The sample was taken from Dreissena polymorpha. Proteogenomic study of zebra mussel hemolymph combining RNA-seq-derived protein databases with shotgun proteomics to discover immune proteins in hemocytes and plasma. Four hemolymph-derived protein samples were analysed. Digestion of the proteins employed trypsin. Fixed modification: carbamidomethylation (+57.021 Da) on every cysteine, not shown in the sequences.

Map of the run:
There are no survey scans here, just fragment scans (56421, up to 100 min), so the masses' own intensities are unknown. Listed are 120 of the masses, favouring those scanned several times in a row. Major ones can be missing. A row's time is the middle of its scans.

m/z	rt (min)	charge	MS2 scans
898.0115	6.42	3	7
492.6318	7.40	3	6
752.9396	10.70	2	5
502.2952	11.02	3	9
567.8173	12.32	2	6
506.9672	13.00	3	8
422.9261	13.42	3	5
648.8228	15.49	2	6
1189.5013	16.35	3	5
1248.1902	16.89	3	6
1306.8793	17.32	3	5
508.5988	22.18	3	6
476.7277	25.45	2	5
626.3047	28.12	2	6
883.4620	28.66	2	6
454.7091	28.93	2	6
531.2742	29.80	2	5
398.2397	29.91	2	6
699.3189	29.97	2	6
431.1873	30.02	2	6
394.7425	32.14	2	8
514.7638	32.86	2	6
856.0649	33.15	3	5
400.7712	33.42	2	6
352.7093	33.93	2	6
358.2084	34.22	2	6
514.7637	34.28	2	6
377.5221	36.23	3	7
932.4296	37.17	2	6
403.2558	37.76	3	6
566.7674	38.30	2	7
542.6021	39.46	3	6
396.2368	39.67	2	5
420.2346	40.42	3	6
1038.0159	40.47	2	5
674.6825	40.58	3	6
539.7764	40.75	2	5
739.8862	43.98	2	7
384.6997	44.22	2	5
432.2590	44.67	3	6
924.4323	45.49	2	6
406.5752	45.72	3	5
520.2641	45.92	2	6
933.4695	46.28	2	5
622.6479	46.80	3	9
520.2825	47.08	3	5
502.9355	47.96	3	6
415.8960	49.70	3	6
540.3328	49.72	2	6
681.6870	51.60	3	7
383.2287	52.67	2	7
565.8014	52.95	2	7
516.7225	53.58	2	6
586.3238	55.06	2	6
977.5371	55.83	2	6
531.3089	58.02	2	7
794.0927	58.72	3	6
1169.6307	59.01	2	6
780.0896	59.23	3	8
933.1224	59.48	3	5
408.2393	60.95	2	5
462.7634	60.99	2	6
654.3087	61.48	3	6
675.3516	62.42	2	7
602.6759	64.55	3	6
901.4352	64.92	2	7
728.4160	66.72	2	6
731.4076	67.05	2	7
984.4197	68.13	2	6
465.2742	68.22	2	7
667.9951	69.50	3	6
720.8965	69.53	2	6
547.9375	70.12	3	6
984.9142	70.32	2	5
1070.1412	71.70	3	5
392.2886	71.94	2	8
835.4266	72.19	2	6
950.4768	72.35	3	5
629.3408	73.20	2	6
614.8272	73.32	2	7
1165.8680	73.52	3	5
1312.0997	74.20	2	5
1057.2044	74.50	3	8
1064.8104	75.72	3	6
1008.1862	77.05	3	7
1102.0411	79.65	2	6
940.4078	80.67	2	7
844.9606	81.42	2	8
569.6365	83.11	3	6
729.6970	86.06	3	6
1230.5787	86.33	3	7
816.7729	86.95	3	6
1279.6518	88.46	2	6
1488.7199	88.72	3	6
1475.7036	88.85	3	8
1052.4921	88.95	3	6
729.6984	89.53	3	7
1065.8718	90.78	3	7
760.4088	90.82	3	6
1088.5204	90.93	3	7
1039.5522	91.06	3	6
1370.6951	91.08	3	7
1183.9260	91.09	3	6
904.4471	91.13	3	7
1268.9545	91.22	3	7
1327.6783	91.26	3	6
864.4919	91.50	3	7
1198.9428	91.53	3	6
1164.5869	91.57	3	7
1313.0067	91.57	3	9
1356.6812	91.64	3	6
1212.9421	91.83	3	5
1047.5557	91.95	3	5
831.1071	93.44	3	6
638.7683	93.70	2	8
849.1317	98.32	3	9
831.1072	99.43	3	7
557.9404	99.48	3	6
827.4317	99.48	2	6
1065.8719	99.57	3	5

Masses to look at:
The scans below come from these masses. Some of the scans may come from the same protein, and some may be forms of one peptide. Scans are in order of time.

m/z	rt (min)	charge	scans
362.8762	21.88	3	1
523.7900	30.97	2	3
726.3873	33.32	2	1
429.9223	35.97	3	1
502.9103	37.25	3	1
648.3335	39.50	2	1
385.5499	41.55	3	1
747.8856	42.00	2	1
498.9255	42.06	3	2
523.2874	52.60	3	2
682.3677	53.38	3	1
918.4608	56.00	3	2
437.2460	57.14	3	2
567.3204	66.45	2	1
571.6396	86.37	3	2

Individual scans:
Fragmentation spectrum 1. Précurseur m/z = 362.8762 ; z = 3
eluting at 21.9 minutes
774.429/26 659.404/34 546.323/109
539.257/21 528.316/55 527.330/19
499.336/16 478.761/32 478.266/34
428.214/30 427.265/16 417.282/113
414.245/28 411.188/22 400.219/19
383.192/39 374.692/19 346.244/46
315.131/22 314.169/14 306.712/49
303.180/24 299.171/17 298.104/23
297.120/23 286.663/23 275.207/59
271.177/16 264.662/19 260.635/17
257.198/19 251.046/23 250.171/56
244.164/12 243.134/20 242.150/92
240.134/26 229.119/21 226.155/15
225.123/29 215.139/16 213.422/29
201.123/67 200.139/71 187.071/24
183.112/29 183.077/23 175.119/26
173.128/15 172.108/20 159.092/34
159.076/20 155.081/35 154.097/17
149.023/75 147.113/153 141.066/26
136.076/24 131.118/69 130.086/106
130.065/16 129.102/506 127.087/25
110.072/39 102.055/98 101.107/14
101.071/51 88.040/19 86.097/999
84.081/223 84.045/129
Putative IDs:
#1 IQADIEAAKK (secure, 99%)
From: Arp2/3 complex 34 kDa subunit (DPMN_062582, A0A9D4C9Z3)
Peak assignments: immonium E-H2O 84.045, immonium K-NH3 84.081, immonium L/I 86.097, immonium D 88.040, immonium Q 101.071, immonium K 101.107, immonium E 102.055, y1-H2O 129.102, y1-NH3 130.086, y1 147.113, internal AD-CO 159.076, internal AD 187.071, internal AK 200.139, internal DI-CO 201.123, internal IE-CO 215.139, b2-NH3 225.123, internal DI 229.119, b2 242.150, internal IE 243.134, y2-H2O 257.198, y5-H2O²⁺ 264.662, internal AAK 271.177, y2 275.207, internal IEA 314.169, internal QAD 315.131, y3 346.244, a4 400.219, b4-NH3 411.188, y4 417.282, b4 428.214, y9-H2O²⁺ 478.266, y5-H2O 528.316, y5 546.323, y6 659.404, y7 774.429

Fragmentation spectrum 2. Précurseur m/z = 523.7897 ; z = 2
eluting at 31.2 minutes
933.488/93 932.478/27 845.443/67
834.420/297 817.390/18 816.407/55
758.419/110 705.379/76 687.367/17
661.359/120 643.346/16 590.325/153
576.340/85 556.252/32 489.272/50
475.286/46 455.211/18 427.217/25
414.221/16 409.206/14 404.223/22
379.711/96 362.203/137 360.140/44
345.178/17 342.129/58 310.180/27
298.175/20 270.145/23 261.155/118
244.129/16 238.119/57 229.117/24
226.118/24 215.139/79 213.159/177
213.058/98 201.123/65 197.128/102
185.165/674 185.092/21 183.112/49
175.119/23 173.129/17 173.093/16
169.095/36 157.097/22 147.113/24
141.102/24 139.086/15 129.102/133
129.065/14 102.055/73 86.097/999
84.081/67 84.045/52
Putative IDs:
#1 IVEETLTNK (secure, 99%)
From: Arp2/3 complex 34 kDa subunit (DPMN_062582, A0A9D4C9Z3)
Peak assignments: immonium E-H2O 84.045, immonium K-NH3 84.081, immonium L/I 86.097, immonium E 102.055, y1-H2O 129.102, y1 147.113, a2 185.165, internal TL-H2O 197.128, internal VE-CO 201.123, b2 213.159, internal TL 215.139, internal VE 229.117, y2-NH3 244.129, y2 261.155, internal EET-H2O 342.129, y3-NH3 345.178, internal EET 360.140, y3 362.203, y7-NH3²⁺ 409.206, y4 475.286, y5 576.340, y6-H2O 687.367, y6 705.379, y7-H2O 816.407, y7-NH3 817.390, y7 834.420, y8 933.488

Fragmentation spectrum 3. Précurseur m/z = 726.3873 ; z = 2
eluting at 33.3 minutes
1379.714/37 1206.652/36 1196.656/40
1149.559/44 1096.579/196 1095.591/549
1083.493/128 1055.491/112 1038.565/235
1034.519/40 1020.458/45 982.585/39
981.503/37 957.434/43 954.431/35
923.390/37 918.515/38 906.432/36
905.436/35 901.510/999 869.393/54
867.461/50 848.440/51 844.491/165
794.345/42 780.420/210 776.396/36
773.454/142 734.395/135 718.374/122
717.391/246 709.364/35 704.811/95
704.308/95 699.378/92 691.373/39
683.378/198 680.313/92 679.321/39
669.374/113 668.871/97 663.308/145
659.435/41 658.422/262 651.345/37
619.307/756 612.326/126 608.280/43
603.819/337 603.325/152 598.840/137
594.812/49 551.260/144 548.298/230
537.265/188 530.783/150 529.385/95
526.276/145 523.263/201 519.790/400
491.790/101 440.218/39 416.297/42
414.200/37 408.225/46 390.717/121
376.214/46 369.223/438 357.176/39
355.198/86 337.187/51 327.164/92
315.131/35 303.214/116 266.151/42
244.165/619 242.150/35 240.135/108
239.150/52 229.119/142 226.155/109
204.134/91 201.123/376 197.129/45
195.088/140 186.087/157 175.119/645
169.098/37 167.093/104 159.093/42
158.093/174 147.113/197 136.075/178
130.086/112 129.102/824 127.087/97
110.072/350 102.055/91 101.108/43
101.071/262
Putative IDs:
#1 DLQGHGADELIKR (secure, 99%)
From: Arp2/3 complex 34 kDa subunit (DPMN_062582, A0A9D4C9Z3)
Peak assignments: immonium Q 101.071, immonium K 101.108, immonium E 102.055, immonium H 110.072, y1-NH3 158.093, internal GH-CO 167.093, y1 175.119, internal QG 186.087, internal GH 195.088, a2 201.123, b2 229.119, internal LQ 242.150, y2 303.214, b3 357.176, b4 414.200, y3 416.297, y9²⁺ 519.790, a5 523.263, y4 529.385, y10²⁺ 548.298, b5 551.260, y11-H2O²⁺ 603.325, y11-NH3²⁺ 603.819, b6 608.280, y11²⁺ 612.326, y5 658.422, y12²⁺ 668.871, y12²⁺ isotope 669.374, b7 679.321, prec-H2O²⁺ 717.391, y6 773.454, b8 794.345, y7 844.491, y8 901.510, b9 923.390, y9 1038.565, y10 1095.591, b11 1149.559

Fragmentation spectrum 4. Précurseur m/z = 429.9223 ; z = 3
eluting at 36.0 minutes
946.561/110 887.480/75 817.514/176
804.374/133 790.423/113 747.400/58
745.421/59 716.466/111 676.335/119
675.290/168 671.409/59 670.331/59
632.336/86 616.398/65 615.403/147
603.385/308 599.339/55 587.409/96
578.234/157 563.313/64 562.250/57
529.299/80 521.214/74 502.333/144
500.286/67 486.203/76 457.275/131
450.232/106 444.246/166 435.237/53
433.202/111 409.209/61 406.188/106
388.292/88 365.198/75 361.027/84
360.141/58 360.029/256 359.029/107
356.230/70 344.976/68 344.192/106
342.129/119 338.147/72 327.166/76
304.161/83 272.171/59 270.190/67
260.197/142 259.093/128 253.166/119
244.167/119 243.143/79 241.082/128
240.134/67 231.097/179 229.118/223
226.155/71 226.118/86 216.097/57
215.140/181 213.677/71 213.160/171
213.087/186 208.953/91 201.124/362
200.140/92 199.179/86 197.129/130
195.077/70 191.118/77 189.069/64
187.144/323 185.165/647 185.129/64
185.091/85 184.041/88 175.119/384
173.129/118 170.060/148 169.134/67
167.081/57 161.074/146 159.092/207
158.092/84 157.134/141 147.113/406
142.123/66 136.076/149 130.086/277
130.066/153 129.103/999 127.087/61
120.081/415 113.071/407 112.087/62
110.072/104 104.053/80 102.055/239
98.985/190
Against scan 2, the neutral mass is about 241.18 Da heavier. The peaks in common include scan 2's b2 and y1. Moved by the same mass: scan 2's y2 to 502.333 (y4 here), y3 to 603.385 (y5 here), y4 to 716.466 (y6 here), y5 to 817.514 (y7 here), y6 to 946.561 (y8 here).
Putative IDs:
#1 IVEETLTNKIK (secure, 99%)
From: Arp2/3 complex 34 kDa subunit (DPMN_062582, A0A9D4C9Z3)
Peak assignments: immonium E 102.055, y1-H2O 129.103, y1-NH3 130.086, y1 147.113, a2 185.165, b2 213.160, y2 260.197, y3 388.292, y4 502.333, y9-H2O²⁺ 529.299, y5 603.385, y6 716.466, y7 817.514, y8 946.561

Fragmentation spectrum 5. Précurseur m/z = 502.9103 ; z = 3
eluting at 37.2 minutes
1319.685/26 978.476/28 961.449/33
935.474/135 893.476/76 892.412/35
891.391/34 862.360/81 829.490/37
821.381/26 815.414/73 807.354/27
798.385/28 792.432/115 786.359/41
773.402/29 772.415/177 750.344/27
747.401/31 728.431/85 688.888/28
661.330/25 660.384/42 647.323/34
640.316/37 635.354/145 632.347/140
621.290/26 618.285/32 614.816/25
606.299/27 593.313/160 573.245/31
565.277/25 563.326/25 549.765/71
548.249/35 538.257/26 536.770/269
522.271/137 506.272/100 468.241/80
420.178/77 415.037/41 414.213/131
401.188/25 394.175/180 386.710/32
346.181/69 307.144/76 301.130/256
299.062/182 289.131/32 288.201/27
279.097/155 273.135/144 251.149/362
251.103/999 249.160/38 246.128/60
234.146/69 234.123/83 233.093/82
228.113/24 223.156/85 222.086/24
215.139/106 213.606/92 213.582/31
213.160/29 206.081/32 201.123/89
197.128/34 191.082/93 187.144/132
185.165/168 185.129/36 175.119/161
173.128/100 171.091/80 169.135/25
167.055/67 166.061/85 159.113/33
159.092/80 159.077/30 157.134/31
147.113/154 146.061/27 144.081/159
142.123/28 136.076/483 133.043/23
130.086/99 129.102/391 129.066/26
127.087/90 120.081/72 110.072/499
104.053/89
Putative IDs: no reliable match

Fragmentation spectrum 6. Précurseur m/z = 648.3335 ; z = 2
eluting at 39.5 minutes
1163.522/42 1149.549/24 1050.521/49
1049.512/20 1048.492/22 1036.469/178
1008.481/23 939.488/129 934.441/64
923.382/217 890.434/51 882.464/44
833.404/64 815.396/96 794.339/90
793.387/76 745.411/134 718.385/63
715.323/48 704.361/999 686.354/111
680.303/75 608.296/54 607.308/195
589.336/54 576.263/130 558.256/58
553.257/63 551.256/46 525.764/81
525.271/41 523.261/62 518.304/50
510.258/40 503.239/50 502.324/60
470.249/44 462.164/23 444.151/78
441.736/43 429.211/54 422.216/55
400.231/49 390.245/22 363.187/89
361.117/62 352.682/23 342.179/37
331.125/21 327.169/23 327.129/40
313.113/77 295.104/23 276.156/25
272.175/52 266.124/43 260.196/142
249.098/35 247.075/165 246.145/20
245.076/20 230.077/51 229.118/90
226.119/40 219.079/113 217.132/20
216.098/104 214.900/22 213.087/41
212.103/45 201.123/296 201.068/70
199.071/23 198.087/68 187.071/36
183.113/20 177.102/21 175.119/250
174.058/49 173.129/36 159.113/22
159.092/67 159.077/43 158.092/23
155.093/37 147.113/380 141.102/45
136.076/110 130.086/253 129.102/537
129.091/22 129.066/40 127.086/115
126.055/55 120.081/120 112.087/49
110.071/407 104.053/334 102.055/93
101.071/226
Relative to scan 3, this peptide measures about 156.11 Da lighter. Shared peaks include scan 3's b2, b5, b8, b9 and b11. Moved by the same mass, divided by the ion's charge: scan 3's y3 to 260.196 (y2 here), y5 to 502.324 (y4 here), y8 to 745.411 (y7 here), y9 to 882.464 (y8 here), y9²⁺ to 441.736 (y8²⁺ here).
Putative IDs:
#1 DLQGHGADELIK (secure, 99%)
From: Arp2/3 complex 34 kDa subunit (DPMN_062582, A0A9D4C9Z3)
Peak assignments: immonium Q 101.071, immonium E 102.055, immonium H 110.071, y1-H2O 129.102, y1-NH3 130.086, y1 147.113, a2 201.123, b2 229.118, y2 260.196, internal HGA 266.124, y8²⁺ 441.736, y9²⁺ 470.249, y4 502.324, a5 523.261, y10-H2O²⁺ 525.271, y10-NH3²⁺ 525.764, b5 551.256, y7 745.411, b8 794.339, y8 882.464, b9 923.382, y9 939.488, b10 1036.469, y10-NH3 1050.521, b11 1149.549
Another precursor seems to contribute: MDNTEPPFSEK, charge 2, m/z 647.78; its peaks: b2 247.075, y2 276.156, b3 361.117, y3 363.187, b4 462.164, y4 510.258, y5 607.308, y6 704.361, y7 833.404, y9 1048.492, y10 1163.522

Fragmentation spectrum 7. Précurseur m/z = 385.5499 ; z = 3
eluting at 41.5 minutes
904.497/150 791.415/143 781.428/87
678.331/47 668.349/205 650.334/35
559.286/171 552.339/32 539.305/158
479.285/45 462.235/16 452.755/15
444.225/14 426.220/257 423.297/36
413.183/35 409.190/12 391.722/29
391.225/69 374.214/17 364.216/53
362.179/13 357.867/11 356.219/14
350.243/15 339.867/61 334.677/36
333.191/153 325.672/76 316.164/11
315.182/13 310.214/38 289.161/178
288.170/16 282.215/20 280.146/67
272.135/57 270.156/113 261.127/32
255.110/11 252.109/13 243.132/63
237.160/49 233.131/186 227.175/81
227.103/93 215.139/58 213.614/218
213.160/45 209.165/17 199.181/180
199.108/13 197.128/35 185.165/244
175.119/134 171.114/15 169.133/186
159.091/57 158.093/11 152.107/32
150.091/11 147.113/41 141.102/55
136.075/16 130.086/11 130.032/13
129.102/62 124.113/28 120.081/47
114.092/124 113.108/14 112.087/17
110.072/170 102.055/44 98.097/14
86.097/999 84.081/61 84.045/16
Putative IDs:
#1 M[+15.9949]ILLEIHNR (secure, 99%)
From: Arp2/3 complex 34 kDa subunit (DPMN_062582, A0A9D4C9Z3)
Peak assignments: immonium E-H2O 84.045, immonium L/I 86.097, immonium E 102.055, immonium H 110.072, immonium R-NH3 112.087, y1-NH3 158.093, y1 175.119, b2-CH4SO 197.128, internal IL-CO 199.181, y3²⁺ 213.614, internal LE-CO 215.139, internal IL 227.175, a2 233.131, internal LE 243.132, internal HN 252.109, b2 261.127, y4²⁺ 270.156, y2-NH3 272.135, y2 289.161, b3-CH4SO 310.214, y5-H2O²⁺ 325.672, y5²⁺ 334.677, internal LLE 356.219, prec-CH4SO³⁺ 364.216, b3 374.214, y6²⁺ 391.225, y3-NH3 409.190, b4-CH4SO 423.297, y3 426.220, y4 539.305, b5-CH4SO 552.339, y5-H2O 650.334, y5 668.349, y6 781.428

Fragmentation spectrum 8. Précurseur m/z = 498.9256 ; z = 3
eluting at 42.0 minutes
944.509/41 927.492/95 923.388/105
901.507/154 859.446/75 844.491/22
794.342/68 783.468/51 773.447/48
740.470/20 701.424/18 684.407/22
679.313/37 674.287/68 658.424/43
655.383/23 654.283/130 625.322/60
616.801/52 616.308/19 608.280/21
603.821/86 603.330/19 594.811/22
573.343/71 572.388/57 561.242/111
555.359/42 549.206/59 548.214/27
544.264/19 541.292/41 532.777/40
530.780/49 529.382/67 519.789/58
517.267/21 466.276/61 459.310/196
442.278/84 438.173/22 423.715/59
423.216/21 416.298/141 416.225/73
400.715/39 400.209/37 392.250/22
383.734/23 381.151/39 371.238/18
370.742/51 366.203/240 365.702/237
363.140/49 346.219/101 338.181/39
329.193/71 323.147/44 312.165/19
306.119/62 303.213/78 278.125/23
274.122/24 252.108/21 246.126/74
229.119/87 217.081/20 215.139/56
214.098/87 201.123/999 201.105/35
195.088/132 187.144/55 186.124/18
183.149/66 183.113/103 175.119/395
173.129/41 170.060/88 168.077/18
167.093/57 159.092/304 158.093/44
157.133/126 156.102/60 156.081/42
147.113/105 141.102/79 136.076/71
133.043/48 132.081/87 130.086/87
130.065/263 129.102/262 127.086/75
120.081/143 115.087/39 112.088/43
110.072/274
Compared with scan 3, the neutral mass is about 42.99 Da heavier. The peaks in common include scan 3's b2, b6, b7, b8, b9 and y1. Moved by the same mass, divided by the ion's charge: scan 3's y4 to 572.388, y5 to 701.424, y8 to 944.509, y9²⁺ to 541.292.
Putative IDs:
#1 DLQGHGADELIK[+43.0058]R (probable, 90%)
From: Arp2/3 complex 34 kDa subunit (DPMN_062582, A0A9D4C9Z3)
Peak assignments: immonium H 110.072, immonium R-NH3 112.088, y1-NH3 158.093, y1 175.119, a2 201.123, b2 229.119, internal GHG 252.108, internal QGH 323.147, y2-NH3 329.193, y2 346.219, internal HGAD 381.151, y3-NH3 442.278, y3 459.310, y9-NH3²⁺ 532.777, y9²⁺ 541.292, y4-NH3 555.359, y4 572.388, b6 608.280, y11-NH3²⁺ 625.322, b7 679.313, y5-NH3 684.407, y5 701.424, b8 794.342, b9 923.388, y8-NH3 927.492, y8 944.509

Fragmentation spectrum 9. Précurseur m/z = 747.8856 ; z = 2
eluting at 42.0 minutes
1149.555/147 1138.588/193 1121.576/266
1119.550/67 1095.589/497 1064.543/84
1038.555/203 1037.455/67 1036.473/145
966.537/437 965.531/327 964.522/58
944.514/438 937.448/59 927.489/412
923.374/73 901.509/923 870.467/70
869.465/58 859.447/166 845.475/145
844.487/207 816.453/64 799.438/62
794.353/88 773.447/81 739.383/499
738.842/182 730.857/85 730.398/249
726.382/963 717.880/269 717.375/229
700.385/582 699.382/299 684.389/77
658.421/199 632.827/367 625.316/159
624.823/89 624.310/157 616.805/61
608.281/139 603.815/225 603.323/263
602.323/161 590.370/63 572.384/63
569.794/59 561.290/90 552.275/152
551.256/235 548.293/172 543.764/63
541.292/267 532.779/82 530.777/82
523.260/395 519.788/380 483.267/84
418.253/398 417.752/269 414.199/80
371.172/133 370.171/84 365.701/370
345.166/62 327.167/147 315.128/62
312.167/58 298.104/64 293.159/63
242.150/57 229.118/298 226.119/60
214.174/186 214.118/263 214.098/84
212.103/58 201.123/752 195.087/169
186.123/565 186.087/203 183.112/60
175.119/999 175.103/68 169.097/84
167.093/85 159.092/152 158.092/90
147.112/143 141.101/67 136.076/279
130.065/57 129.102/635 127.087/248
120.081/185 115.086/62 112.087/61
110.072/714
The same neutral mass as scan 8, in a different charge state and at about the same time. The peaks in common include that scan's b2, b6, b8, b9, y1, y4, y8 and y9²⁺.
Putative IDs:
#1 DLQGHGADELIK[+43.0058]R (probable, 90%)
From: Arp2/3 complex 34 kDa subunit (DPMN_062582, A0A9D4C9Z3)
Peak assignments: immonium H 110.072, immonium R-NH3 112.087, y1-NH3 158.092, y1 175.119, a2 201.123, b2 229.118, b4 414.199, a5 523.260, y9-NH3²⁺ 532.779, y9²⁺ 541.292, b5 551.256, y10-NH3²⁺ 561.290, y10²⁺ 569.794, y4 572.384, b6 608.281, y11-H2O²⁺ 624.823, y11-NH3²⁺ 625.316, prec-NH3²⁺ 739.383, b8 794.353, y6-NH3 799.438, y6 816.453, y7-NH3 870.467, b9 923.374, y8-NH3 927.489, y8 944.514, b10 1036.473, y9-NH3 1064.543, y10-NH3 1121.576, y10 1138.588, b11 1149.555

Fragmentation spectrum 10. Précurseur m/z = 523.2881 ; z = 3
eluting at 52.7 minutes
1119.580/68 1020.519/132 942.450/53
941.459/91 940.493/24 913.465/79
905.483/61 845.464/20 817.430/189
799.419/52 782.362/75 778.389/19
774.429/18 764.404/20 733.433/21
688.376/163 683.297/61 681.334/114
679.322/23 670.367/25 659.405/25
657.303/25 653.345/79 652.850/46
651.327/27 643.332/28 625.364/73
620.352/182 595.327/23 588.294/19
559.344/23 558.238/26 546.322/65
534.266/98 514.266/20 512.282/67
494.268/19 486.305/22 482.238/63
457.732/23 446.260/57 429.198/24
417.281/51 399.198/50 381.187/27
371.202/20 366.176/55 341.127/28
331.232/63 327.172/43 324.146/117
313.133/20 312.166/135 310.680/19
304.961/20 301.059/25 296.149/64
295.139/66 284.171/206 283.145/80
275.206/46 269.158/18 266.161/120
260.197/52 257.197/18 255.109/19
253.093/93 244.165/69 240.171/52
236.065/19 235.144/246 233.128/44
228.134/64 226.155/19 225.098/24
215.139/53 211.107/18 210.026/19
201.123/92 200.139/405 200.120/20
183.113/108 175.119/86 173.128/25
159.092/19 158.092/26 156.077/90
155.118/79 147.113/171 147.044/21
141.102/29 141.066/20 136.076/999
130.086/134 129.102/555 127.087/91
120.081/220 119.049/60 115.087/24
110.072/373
Putative IDs:
#1 YFK[+43.0058]IQADIEAAKK (uncertain, 40%)
#2 [+43.0058]-YFKIQADIEAAKK (outside chance, 35%)
From: Arp2/3 complex 34 kDa subunit (DPMN_062582, A0A9D4C9Z3), if the peptide is right
Peak assignments (first sequence): immonium F 120.081, y1-H2O 129.102, y1-NH3 130.086, immonium Y 136.076, y1 147.113, y2-H2O 257.197, y2 275.206, a2 283.145, y4 417.281, internal ADIE 429.198, b3 482.238, y5 546.322, b4 595.327, y11-H2O²⁺ 620.352, y6 659.405, y7 774.429, y8 845.464

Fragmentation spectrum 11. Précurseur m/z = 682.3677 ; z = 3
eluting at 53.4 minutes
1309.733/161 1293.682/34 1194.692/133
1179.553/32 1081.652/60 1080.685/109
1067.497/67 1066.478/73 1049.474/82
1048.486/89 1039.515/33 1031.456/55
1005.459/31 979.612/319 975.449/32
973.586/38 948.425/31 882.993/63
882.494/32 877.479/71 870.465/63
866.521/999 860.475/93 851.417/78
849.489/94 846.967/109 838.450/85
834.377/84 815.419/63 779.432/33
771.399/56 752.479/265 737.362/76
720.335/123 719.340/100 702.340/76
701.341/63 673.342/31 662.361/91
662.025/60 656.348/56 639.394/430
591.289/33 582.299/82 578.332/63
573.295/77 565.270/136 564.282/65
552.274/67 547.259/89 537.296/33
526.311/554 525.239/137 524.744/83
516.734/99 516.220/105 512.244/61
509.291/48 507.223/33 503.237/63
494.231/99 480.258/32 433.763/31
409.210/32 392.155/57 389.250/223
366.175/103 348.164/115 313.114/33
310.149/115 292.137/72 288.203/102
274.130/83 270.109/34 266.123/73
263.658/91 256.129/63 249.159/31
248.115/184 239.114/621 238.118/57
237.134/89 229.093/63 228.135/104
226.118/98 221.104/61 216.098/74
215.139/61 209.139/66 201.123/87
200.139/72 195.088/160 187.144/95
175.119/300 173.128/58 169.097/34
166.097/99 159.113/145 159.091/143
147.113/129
Putative IDs:
#1 HTAPSAK[+43.0058]DNTINLIHTLR (probable, 90%)
From: Arp2/3 complex 34 kDa subunit (DPMN_062582, A0A9D4C9Z3)
Peak assignments: internal AP 169.097, y1 175.119, internal TI-CO 187.144, internal IN-CO 200.139, internal TI 215.139, internal NT 216.098, b2-H2O 221.104, internal IN 228.135, internal APS-H2O 238.118, b2 239.114, internal APS 256.129, y4²⁺ 263.658, b6-H2O²⁺ 274.130, y2 288.203, b3-H2O 292.137, b3 310.149, y3 389.250, y7²⁺ 433.763, b5 494.231, y4-NH3 509.291, b10-H2O²⁺ 524.744, b10-NH3²⁺ 525.239, y4 526.311, b6-H2O 547.259, b6 565.270, y5 639.394, b7-NH3 719.340, y6 752.479, b8-NH3 834.377, y7-NH3 849.489, y7 866.521, b9-NH3 948.425, y8 979.612, b10-H2O 1048.486, b10-NH3 1049.474, b10 1066.478, b11 1179.553, y10 1194.692, y11 1309.733

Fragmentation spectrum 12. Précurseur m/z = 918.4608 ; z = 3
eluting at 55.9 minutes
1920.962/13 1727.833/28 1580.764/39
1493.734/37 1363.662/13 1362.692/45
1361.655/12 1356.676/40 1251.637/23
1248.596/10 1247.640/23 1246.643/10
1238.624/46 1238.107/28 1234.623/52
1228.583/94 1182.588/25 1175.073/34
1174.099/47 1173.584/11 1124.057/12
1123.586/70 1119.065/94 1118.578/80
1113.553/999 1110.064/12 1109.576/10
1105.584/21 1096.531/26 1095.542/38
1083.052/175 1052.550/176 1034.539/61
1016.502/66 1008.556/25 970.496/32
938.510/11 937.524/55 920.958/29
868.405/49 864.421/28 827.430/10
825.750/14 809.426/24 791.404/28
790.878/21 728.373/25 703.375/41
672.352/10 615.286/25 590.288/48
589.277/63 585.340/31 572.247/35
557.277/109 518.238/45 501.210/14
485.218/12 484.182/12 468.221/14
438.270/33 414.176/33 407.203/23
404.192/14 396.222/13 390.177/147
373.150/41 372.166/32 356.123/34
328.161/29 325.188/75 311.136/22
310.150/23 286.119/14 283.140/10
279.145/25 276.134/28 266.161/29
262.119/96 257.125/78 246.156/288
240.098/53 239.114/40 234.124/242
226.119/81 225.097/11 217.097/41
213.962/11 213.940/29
Putative IDs:
#1 NFQQAPQVLFSHKDPPSELAGTDAR (secure, 99%)
From: Arp2/3 complex 34 kDa subunit (DPMN_062582, A0A9D4C9Z3)
Peak assignments: internal SH 225.097, internal PQ 226.119, a2 234.124, y2 246.156, internal QQ 257.125, b2 262.119, internal HK 266.161, internal FQ 276.134, internal PQV 325.188, internal QQA 328.161, b3-H2O 372.166, b3-NH3 373.150, b3 390.177, internal APQV 396.222, internal FQQ 404.192, internal PQVL 438.270, internal SHKD 468.221, b4-NH3 501.210, b4 518.238, y11²⁺ 557.277, b5-NH3 572.247, internal PQVLF 585.340, b5 589.277, y6 590.288, y7 703.375, y15²⁺ 790.878, y16²⁺ 864.421, y17²⁺ 920.958, y18²⁺ 970.496, y10 1016.502, y19²⁺ 1034.539, y20²⁺ 1083.052, y11-H2O 1095.542, y11-NH3 1096.531, y21-H2O²⁺ 1109.576, y21-NH3²⁺ 1110.064, y11 1113.553, y21²⁺ 1118.578, y22-NH3²⁺ 1174.099, y22²⁺ 1182.588, y12 1228.583, y23-NH3²⁺ 1238.107, y23²⁺ 1246.643, y13 1356.676, y14 1493.734, y15 1580.764, y16 1727.833

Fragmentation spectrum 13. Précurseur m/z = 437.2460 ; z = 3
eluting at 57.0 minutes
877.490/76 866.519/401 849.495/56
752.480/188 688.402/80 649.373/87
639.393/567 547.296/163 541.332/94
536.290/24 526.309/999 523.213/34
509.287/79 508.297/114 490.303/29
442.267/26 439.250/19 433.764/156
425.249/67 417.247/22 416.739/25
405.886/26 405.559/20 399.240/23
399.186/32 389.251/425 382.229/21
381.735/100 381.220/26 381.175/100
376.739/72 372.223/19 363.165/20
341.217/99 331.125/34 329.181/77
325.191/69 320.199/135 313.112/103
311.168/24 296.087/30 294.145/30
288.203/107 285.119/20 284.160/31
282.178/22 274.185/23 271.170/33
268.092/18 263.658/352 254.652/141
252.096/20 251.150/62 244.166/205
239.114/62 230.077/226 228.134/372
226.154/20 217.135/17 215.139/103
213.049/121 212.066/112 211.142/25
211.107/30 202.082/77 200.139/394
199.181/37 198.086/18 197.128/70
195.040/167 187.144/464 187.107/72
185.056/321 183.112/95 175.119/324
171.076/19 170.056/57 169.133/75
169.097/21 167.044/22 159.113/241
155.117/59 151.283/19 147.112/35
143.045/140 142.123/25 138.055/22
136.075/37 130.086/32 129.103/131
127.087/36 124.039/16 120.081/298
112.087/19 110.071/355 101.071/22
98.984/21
Against scan 11, the neutral mass is about 735.37 Da lighter. Shared peaks include scan 11's y2, y3, y4, y4²⁺, y5, y6, y7 and y7²⁺.
Putative IDs:
#1 DNTINLIHTLR (secure, 99%)
From: Arp2/3 complex 34 kDa subunit (DPMN_062582, A0A9D4C9Z3)
Peak assignments: immonium H 110.071, immonium R-NH3 112.087, y1 175.119, internal TI-CO 187.144, internal TI-H2O 197.128, internal IN-CO 200.139, a2 202.082, b2-H2O 212.066, b2-NH3 213.049, internal TI 215.139, internal IN 228.134, b2 230.077, internal HT 239.114, internal IH 251.150, y4-H2O²⁺ 254.652, y4²⁺ 263.658, y2 288.203, b3-H2O 313.112, y5²⁺ 320.199, internal NTI 329.181, b3 331.125, internal INL 341.217, y3-NH3 372.223, y6²⁺ 376.739, y3 389.251, y7-NH3²⁺ 425.249, y7²⁺ 433.764, internal TINL 442.267, y8²⁺ 490.303, y4-H2O 508.297, y4-NH3 509.287, y4 526.309, y5 639.393, y6 752.480, y7-NH3 849.495, y7 866.519

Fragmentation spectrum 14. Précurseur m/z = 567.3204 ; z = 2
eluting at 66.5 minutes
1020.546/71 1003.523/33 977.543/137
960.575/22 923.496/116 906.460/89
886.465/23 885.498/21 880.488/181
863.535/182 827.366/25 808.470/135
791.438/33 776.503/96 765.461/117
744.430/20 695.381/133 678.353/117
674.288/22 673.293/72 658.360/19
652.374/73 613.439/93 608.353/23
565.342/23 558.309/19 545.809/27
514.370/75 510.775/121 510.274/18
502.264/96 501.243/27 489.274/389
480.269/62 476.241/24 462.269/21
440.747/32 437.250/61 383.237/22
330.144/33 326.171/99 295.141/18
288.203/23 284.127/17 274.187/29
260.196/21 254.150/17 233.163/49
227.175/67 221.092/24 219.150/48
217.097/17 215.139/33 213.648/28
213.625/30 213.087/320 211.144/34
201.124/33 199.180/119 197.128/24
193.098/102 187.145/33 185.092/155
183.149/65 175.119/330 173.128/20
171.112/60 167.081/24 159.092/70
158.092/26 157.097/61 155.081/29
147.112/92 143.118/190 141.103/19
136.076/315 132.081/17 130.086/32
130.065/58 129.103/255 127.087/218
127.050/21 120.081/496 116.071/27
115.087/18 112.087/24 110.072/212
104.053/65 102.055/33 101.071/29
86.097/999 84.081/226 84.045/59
Putative IDs:
#1 IPDLSK[+43.0058]YVR (probable, 90%)
From: Uncharacterized protein (DPMN_153281, A0A9D4J852)
Peak assignments: immonium L/I 86.097, immonium R-NH3 112.087, immonium Y 136.076, y1-NH3 158.092, y1 175.119, a2 183.149, b2 211.144, y2 274.187, b3 326.171, y3 437.250, b8²⁺ 480.269, y8-NH3²⁺ 502.264, y8²⁺ 510.775, prec-H2O²⁺ 558.309, y4 608.353, y5-NH3 678.353, y5 695.381, y6-NH3 791.438, y6 808.470, y7-NH3 906.460, y7 923.496, y8-NH3 1003.523, y8 1020.546

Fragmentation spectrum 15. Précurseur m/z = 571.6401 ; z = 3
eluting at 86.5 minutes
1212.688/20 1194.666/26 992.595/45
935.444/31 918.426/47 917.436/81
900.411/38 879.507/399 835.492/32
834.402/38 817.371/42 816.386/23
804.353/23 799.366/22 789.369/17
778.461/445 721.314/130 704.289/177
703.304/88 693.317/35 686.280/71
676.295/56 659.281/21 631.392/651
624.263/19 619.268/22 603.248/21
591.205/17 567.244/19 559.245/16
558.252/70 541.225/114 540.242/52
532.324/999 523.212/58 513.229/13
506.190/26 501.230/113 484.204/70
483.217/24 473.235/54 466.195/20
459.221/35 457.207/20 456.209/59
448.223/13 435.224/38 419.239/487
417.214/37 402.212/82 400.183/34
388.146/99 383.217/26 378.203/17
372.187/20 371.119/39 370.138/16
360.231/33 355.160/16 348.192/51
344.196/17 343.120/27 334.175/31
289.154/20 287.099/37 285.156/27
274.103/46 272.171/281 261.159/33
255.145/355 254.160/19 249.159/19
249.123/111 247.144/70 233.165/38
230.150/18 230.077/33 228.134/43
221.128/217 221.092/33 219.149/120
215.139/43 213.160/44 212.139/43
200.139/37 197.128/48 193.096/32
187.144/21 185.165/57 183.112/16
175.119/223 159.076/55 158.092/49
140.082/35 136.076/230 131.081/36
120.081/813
Putative IDs:
#1 TGDNIGYITFVLFPR (secure, 99%)
From: Arp2/3 complex 34 kDa subunit (DPMN_062582, A0A9D4C9Z3)
Peak assignments: immonium F 120.081, a2 131.081, immonium Y 136.076, y1-NH3 158.092, b2 159.076, y1 175.119, internal VL-CO 185.165, internal IT-CO 187.144, internal GY-CO 193.096, internal IT-H2O 197.128, internal NI-CO 200.139, internal VL 213.160, internal IT 215.139, internal FV-CO 219.149, internal GY 221.092, internal TF-CO 221.128, internal NI 228.134, internal DN 230.077, internal LF-CO 233.165, internal FV 247.144, internal TF 249.123, y2-H2O 254.160, y2-NH3 255.145, internal LF 261.159, y2 272.171, b3 274.103, internal NIG 285.156, internal GDN 287.099, internal IGY 334.175, internal TFV 348.192, internal FVL 360.231, b4-H2O 370.138, b4-NH3 371.119, internal YIT 378.203, b4 388.146, internal GDNI 400.183, y3-NH3 402.212, y3 419.239, internal GYIT 435.224, a5 473.235, b5-H2O 483.217, b5-NH3 484.204, b5 501.230, y4 532.324, b6-H2O 540.242, b6-NH3 541.225, b6 558.252, y5 631.392, a7 693.317, b7-H2O 703.304, b7-NH3 704.289, b7 721.314, y6 778.461, b8-H2O 816.386, b8-NH3 817.371, b8 834.402, y7 879.507, b9-H2O 917.436, b9-NH3 918.426, b9 935.444, y8 992.595, y10-H2O 1194.666

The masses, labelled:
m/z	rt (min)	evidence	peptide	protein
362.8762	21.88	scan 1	IQADIEAAKK	Arp2/3 complex 34 kDa subunit (A0A9D4C9Z3)
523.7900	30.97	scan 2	IVEETLTNK	Arp2/3 complex 34 kDa subunit (A0A9D4C9Z3)
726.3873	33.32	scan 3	DLQGHGADELIKR	Arp2/3 complex 34 kDa subunit (A0A9D4C9Z3)
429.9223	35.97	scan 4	IVEETLTNKIK	Arp2/3 complex 34 kDa subunit (A0A9D4C9Z3)
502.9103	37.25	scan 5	not assigned	-
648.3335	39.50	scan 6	DLQGHGADELIK	Arp2/3 complex 34 kDa subunit (A0A9D4C9Z3)
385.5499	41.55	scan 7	M[+15.9949]ILLEIHNR	Arp2/3 complex 34 kDa subunit (A0A9D4C9Z3)
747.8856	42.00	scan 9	DLQGHGADELIK[+43.0058]R	Arp2/3 complex 34 kDa subunit (A0A9D4C9Z3)
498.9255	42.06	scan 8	DLQGHGADELIK[+43.0058]R	Arp2/3 complex 34 kDa subunit (A0A9D4C9Z3)
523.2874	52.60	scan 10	YFK[+43.0058]IQADIEAAKK (only a guess)	Arp2/3 complex 34 kDa subunit (A0A9D4C9Z3), if the peptide is right
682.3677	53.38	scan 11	HTAPSAK[+43.0058]DNTINLIHTLR	Arp2/3 complex 34 kDa subunit (A0A9D4C9Z3)
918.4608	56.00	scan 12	NFQQAPQVLFSHKDPPSELAGTDAR	Arp2/3 complex 34 kDa subunit (A0A9D4C9Z3)
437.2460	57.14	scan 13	DNTINLIHTLR	Arp2/3 complex 34 kDa subunit (A0A9D4C9Z3)
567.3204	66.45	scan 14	IPDLSK[+43.0058]YVR	Uncharacterized protein (A0A9D4J852)
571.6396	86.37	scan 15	TGDNIGYITFVLFPR	Arp2/3 complex 34 kDa subunit (A0A9D4C9Z3)

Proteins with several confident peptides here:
- Scans 1, 2, 3, 4, 6, 7, 8, 9, 11, 12, 13 and 15: 10 peptides of Arp2/3 complex 34 kDa subunit (DPMN_062582, A0A9D4C9Z3). These scans cover residues 1-20, 66-78, 131-140 and 200-257 of its 308 residues. Scan 10 may belong here too.